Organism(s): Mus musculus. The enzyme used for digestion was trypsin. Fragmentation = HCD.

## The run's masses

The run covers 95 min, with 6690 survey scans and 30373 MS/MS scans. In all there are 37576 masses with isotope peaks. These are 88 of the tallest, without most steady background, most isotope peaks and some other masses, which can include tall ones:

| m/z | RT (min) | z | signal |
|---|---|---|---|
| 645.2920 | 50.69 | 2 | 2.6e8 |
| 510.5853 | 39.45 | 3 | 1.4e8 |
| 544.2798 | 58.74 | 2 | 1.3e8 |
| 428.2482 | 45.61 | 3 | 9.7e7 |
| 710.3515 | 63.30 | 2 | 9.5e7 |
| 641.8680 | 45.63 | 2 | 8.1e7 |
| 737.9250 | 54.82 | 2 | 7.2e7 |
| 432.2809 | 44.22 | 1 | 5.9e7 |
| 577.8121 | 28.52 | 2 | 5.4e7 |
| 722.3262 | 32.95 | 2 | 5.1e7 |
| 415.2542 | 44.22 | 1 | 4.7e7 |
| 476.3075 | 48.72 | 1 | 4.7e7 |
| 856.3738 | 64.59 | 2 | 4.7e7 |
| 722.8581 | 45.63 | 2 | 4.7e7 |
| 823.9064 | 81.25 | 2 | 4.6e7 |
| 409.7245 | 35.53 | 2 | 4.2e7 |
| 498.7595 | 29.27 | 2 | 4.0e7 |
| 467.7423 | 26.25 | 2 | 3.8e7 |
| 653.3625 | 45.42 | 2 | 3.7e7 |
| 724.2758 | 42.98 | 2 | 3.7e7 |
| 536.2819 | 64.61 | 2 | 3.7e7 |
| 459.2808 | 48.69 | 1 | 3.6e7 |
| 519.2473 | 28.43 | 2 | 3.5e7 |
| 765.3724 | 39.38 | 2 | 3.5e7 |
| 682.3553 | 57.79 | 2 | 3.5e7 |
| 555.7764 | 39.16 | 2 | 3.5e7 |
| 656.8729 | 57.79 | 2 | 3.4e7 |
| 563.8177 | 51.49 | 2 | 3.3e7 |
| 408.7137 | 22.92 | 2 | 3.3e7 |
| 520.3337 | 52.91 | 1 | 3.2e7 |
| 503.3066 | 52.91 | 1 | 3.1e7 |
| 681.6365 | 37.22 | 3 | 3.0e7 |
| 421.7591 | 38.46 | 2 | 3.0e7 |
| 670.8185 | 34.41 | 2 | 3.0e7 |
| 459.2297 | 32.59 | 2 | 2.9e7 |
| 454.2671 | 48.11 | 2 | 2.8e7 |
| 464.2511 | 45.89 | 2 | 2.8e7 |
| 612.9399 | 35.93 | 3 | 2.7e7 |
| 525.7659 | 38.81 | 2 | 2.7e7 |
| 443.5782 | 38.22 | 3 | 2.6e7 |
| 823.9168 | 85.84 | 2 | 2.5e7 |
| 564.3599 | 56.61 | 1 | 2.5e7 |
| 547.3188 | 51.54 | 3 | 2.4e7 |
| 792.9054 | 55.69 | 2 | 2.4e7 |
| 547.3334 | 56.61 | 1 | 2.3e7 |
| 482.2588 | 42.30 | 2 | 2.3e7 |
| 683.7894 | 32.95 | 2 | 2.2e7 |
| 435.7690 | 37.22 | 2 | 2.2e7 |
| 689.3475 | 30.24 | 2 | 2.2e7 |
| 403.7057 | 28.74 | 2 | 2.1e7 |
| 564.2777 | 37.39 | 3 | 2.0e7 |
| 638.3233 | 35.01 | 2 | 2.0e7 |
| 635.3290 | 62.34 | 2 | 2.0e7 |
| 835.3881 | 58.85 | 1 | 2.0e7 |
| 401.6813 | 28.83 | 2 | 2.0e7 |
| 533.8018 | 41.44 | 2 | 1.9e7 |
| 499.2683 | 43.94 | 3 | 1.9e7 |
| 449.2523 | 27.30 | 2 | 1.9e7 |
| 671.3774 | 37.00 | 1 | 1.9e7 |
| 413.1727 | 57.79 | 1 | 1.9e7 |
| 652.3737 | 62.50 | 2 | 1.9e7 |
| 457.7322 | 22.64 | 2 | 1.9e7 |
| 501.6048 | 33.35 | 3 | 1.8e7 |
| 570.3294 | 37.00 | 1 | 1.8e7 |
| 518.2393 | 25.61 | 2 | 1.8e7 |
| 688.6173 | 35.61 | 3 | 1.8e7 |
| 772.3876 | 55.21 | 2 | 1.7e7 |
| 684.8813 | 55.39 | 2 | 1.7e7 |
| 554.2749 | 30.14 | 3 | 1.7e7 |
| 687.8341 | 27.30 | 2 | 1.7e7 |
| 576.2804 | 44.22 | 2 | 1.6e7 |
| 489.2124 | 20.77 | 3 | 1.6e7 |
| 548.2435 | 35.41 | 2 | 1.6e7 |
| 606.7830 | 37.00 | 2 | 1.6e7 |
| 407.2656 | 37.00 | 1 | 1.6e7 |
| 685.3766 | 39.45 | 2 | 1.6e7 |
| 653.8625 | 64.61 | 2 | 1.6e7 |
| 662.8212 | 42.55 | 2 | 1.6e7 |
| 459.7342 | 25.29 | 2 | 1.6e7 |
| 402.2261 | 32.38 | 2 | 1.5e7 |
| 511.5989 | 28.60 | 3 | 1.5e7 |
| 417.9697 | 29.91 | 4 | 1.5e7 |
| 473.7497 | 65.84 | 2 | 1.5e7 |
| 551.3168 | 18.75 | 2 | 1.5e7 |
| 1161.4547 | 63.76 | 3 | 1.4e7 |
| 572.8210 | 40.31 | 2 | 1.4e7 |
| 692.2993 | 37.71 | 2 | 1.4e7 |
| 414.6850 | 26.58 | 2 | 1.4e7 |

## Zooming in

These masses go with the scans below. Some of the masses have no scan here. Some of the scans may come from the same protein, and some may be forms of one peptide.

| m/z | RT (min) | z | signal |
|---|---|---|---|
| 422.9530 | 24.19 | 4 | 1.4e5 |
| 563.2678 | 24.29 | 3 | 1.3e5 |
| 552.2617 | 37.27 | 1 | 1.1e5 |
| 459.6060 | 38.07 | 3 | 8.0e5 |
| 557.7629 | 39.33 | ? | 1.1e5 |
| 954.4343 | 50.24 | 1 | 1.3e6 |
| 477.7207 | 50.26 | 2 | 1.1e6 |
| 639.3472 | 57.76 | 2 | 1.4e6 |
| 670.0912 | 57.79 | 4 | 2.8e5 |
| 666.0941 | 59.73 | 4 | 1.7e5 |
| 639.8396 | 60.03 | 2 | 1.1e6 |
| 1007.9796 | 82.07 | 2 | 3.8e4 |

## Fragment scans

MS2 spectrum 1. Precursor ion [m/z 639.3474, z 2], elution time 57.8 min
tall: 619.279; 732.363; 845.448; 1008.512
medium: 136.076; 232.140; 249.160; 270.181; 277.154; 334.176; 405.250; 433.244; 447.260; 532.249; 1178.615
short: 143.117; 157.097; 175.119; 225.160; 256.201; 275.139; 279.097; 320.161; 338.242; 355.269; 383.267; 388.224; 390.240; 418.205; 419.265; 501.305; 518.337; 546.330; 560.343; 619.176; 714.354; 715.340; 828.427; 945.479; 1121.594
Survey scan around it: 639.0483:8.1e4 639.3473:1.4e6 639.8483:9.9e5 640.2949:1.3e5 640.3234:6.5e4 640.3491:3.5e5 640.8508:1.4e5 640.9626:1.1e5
Possible peptides:
#1 VGIYILSNGEGR, probability 99%
Explained peaks: 136.08 immonium Y, 157.10 b2, 175.12 y1, 232.14 y2, 249.16 int. IY-CO, 270.18 b3, 277.15 int. IY, 334.18 int. GIY, 390.24 int. IYI, 405.25 a4, 418.21 y4, 433.24 b4, 447.26 int. GIYI, 518.34 a5, 532.25 y5, 546.33 b5, 619.28 y6, 714.35 y7-H2O, 715.34 y7-NH3, 732.36 y7, 828.43 y8-NH3, 845.45 y8, 1008.51 y9, 1121.59 y10, 1178.62 y11

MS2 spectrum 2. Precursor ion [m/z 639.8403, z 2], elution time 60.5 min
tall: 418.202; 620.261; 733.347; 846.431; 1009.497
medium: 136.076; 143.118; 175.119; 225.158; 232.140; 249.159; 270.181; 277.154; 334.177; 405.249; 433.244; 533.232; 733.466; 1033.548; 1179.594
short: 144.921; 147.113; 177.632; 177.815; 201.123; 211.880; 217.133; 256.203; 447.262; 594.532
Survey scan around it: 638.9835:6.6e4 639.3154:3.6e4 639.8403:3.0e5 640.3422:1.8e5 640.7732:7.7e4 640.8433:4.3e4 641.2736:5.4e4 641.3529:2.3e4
Compared with scan 1, the neutral mass is about 0.99 Da heavier. Shared peaks include scan 1's b3, b4, y1, y2 and y4. Shifted by that mass: scan 1's y5 to 533.23, y6 to 620.26, y7 to 733.35, y8 to 846.43, y9 to 1009.50.
Possible peptides:
#1 VGIYILSN[+0.9840]GEGR, probability 99%
Explained peaks: 136.08 immonium Y, 175.12 y1, 201.12 int. LS, 232.14 y2, 249.16 int. IY-CO, 270.18 b3, 277.15 int. IY, 334.18 int. GIY, 405.25 a4, 418.20 y4, 433.24 b4, 447.26 int. GIYI, 533.23 y5, 620.26 y6, 733.35 y7, 846.43 y8, 1009.50 y9, 1179.59 y11

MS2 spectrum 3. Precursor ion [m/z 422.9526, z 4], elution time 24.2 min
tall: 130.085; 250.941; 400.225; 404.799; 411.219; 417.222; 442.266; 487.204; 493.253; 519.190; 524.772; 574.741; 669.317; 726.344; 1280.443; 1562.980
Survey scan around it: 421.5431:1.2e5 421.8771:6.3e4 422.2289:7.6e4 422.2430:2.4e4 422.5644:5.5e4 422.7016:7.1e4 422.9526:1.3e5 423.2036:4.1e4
Possible peptides:
#1 AKLEVSSSC[+57.0215]GPQC[+57.0215]HK via the M+1 peak, probability 85%
Explained peaks: 130.09 y1-NH3, 442.27 b4, 487.20 y8^2, 669.32 y5, 726.34 y6

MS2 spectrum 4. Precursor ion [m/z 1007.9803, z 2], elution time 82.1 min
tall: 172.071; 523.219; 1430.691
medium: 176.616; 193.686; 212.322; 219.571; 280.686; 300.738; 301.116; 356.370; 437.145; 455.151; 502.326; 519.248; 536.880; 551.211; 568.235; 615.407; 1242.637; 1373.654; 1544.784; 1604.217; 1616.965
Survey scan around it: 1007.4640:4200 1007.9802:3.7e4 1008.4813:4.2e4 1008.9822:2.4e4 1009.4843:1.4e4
Possible peptides:
#1 GNANDIGMDYDYALLELK, probability 90%
Explained peaks: 172.07 b2, 301.12 int. AND, 455.15 b5-NH3, 502.33 y4, 568.24 b6-NH3, 615.41 y5, 1242.64 y10, 1373.65 y11, 1430.69 y12

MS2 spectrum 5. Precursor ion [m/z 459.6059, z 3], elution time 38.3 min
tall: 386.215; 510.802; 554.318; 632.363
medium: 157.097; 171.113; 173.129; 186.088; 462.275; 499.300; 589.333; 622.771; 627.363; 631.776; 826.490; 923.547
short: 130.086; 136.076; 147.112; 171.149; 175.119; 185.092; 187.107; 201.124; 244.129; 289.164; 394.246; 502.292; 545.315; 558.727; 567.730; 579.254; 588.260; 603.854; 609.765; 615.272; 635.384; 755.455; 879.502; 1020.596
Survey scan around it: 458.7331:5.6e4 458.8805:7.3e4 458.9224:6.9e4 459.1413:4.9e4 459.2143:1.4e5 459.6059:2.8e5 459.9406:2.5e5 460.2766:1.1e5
Possible peptides:
#1 IGVSPPAKQLPGGR, probability 99%
Explained peaks: 157.10 int. GV, 171.11 b2, 175.12 y1, 185.09 int. SP, 187.11 int. VS, 244.13 int. GVS, 289.16 y3, 386.22 y4, 394.25 int. PPAK, 462.28 y9^2, 499.30 y5, 502.29 y10-NH3^2, 510.80 y10^2, 545.32 y11-H2O^2, 554.32 y11^2, 603.85 y12^2, 627.36 y6, 632.36 y13^2, 635.38 int. PPAKQL, 755.46 y7, 826.49 y8, 923.55 y9, 1020.60 y10

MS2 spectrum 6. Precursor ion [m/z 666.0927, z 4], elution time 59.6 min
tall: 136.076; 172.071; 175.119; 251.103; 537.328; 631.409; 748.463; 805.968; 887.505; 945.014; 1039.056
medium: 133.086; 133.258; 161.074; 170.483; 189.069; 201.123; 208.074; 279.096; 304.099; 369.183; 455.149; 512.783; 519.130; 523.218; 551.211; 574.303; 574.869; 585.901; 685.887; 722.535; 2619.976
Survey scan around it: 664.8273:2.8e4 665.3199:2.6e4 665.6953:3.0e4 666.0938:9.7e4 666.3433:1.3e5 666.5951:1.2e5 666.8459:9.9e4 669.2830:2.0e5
Possible peptides:
#1 GNANDIGMDYDYALLELKKPHKR, probability 90%
Explained peaks: 136.08 immonium Y, 161.07 int. GM-CO, 172.07 b2, 175.12 y1, 189.07 int. GM, 251.10 int. DY-CO, 279.10 int. DY, 304.10 int. GMD, 455.15 b5-NH3, 537.33 y4, 574.87 y9^2, 631.41 y10^2, 748.46 y12^2, 805.97 y13^2, 887.51 y14^2, 945.01 y15^2, 1039.06 y17^2

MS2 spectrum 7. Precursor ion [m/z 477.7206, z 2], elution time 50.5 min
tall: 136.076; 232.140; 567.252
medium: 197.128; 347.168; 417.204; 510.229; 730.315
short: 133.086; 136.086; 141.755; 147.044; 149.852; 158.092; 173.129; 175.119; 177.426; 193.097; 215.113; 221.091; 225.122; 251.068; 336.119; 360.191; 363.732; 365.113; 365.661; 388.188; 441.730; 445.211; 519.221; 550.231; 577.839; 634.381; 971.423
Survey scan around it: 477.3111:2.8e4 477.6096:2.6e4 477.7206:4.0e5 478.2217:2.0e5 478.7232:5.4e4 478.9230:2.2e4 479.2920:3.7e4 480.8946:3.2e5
Possible peptides:
#1 [-17.0265]-QIYGYDGR, probability 99%
Explained peaks: 136.08 immonium Y, 158.09 y1-NH3, 175.12 y1, 193.10 int. YG-CO, 197.13 a2, 215.11 y2-NH3, 221.09 int. YG, 225.12 b2, 232.14 y2, 336.12 int. GYD, 347.17 y3, 360.19 a3, 365.66 y6^2, 388.19 b3, 445.21 b4, 510.23 y4, 550.23 y5-NH3, 567.25 y5, 730.32 y6

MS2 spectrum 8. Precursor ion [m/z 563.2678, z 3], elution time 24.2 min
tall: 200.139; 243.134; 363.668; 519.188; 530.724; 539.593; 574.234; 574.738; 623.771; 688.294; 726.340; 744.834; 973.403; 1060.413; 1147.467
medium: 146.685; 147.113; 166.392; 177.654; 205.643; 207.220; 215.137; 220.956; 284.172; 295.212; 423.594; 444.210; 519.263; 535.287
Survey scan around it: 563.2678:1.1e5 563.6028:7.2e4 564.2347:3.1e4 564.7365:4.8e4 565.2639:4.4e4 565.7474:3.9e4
Possible peptides:
#1 AKLEVSSSC[+57.0215]GPQC[+57.0215]HK, probability 99%
Explained peaks: 147.11 y1, 200.14 b2, 243.13 int. LE, 284.17 y2, 295.21 b3-H2O, 363.67 y6^2, 444.21 y3, 530.72 y9^2, 539.59 y14^3, 574.23 y10^2, 574.74 y10^2 M+1, 623.77 y11^2, 688.29 y12^2, 726.34 y6, 744.83 y13^2, 973.40 y8, 1060.41 y9, 1147.47 y10

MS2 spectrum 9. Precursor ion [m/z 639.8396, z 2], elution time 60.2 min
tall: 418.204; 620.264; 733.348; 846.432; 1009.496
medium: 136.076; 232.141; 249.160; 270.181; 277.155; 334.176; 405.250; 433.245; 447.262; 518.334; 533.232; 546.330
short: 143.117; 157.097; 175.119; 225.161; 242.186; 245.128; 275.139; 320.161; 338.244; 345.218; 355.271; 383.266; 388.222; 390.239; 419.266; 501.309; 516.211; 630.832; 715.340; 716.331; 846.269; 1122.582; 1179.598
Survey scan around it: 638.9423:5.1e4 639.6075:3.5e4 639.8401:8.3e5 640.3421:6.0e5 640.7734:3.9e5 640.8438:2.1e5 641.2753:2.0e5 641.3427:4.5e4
The same precursor as scan 2 and at about the same time. Recurring here: scan 2's y2, y4, y5, y6, y7, y8, y9 and y11.
Possible peptides:
#1 VGIYILSN[+0.9840]GEGR, probability 99%
Explained peaks: 136.08 immonium Y, 157.10 b2, 175.12 y1, 232.14 y2, 242.19 a3, 249.16 int. IY-CO, 270.18 b3, 277.16 int. IY, 334.18 int. GIY, 390.24 int. IYI, 405.25 a4, 418.20 y4, 433.25 b4, 447.26 int. GIYI, 518.33 a5, 533.23 y5, 546.33 b5, 620.26 y6, 630.83 precursor-H2O^2, 715.34 y7-H2O, 733.35 y7, 846.43 y8, 1009.50 y9, 1122.58 y10, 1179.60 y11

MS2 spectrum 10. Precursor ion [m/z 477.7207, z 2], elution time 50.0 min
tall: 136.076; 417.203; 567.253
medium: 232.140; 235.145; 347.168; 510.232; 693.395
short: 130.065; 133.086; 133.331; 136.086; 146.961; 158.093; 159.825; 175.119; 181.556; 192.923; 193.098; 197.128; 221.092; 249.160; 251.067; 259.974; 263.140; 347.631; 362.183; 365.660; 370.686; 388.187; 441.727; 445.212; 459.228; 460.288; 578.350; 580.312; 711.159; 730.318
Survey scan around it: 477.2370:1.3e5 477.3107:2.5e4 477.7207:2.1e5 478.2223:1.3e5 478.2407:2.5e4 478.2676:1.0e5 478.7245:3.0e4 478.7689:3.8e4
The same precursor as scan 7. Recurring here: scan 7's b4, y1, y2, y3, y4, y5, y6 and y6^2.
Possible peptides:
#1 [-17.0265]-QIYGYDGR, probability 99%
Explained peaks: 136.08 immonium Y, 158.09 y1-NH3, 175.12 y1, 193.10 int. YG-CO, 197.13 a2, 221.09 int. YG, 232.14 y2, 347.17 y3, 365.66 y6^2, 388.19 b3, 445.21 b4, 510.23 y4, 567.25 y5, 730.32 y6

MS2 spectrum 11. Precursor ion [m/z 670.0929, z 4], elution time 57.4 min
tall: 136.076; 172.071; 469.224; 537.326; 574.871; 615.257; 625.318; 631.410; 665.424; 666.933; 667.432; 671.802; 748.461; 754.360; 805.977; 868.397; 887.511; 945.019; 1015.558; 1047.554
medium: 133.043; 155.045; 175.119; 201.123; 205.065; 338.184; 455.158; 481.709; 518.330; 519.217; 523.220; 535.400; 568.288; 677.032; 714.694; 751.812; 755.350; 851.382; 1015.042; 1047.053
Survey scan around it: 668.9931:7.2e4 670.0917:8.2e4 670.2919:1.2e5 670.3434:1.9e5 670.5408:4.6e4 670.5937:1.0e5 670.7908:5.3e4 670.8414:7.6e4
Against scan 6, this peptide measures about 16.00 Da heavier. Recurring here: that scan's y1, y4, y9^2, y10^2, y12^2, y13^2, y14^2 and y15^2. Shifted by that mass, divided by the ion's charge: that scan's y17^2 to 1047.05.
Possible peptides:
#1 GNANDIGM[+15.9949]DYDYALLELKKPHKR, probability 99%
Explained peaks: 136.08 immonium Y, 155.05 b2-NH3, 172.07 b2, 175.12 y1, 205.07 int. GM[+15.9949], 455.16 b5-NH3, 518.33 y8^2, 537.33 y4, 574.87 y9^2, 631.41 y10^2, 665.42 y5, 666.93 y11^2, 667.43 y11^2 M+1, 748.46 y12^2, 805.98 y13^2, 887.51 y14^2, 945.02 y15^2, 1047.05 y17^2, 1047.55 y17^2 M+1

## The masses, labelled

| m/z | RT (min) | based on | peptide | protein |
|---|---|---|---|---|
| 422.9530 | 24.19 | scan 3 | AKLEVSSSC[+57.0215]GPQC[+57.0215]HK via the M+1 peak | Prss23 |
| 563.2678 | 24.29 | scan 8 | AKLEVSSSC[+57.0215]GPQC[+57.0215]HK | Prss23 |
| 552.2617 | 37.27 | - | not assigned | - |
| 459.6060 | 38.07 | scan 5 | IGVSPPAKQLPGGR | Prss23 |
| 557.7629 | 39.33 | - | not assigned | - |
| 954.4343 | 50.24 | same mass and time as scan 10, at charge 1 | [-17.0265]-QIYGYDGR | Prss23 |
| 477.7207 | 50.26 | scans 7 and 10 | [-17.0265]-QIYGYDGR | Prss23 |
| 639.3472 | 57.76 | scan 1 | VGIYILSNGEGR | Prss23 |
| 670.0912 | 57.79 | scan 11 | GNANDIGM[+15.9949]DYDYALLELKKPHKR | Prss23 |
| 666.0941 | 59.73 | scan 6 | GNANDIGMDYDYALLELKKPHKR | Prss23 |
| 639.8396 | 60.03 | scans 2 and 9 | VGIYILSN[+0.9840]GEGR | Prss23 |
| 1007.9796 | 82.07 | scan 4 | GNANDIGMDYDYALLELK | Prss23 |

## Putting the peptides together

- Scans 1, 2, 3, 4, 5, 6, 7, 8, 9, 10 and 11: 6 peptides of Serine protease 23 (Prss23, Q9D6X6). These scans cover residues 56-70, 100-111, 128-135, 235-257 and 262-275 of its 382 residues.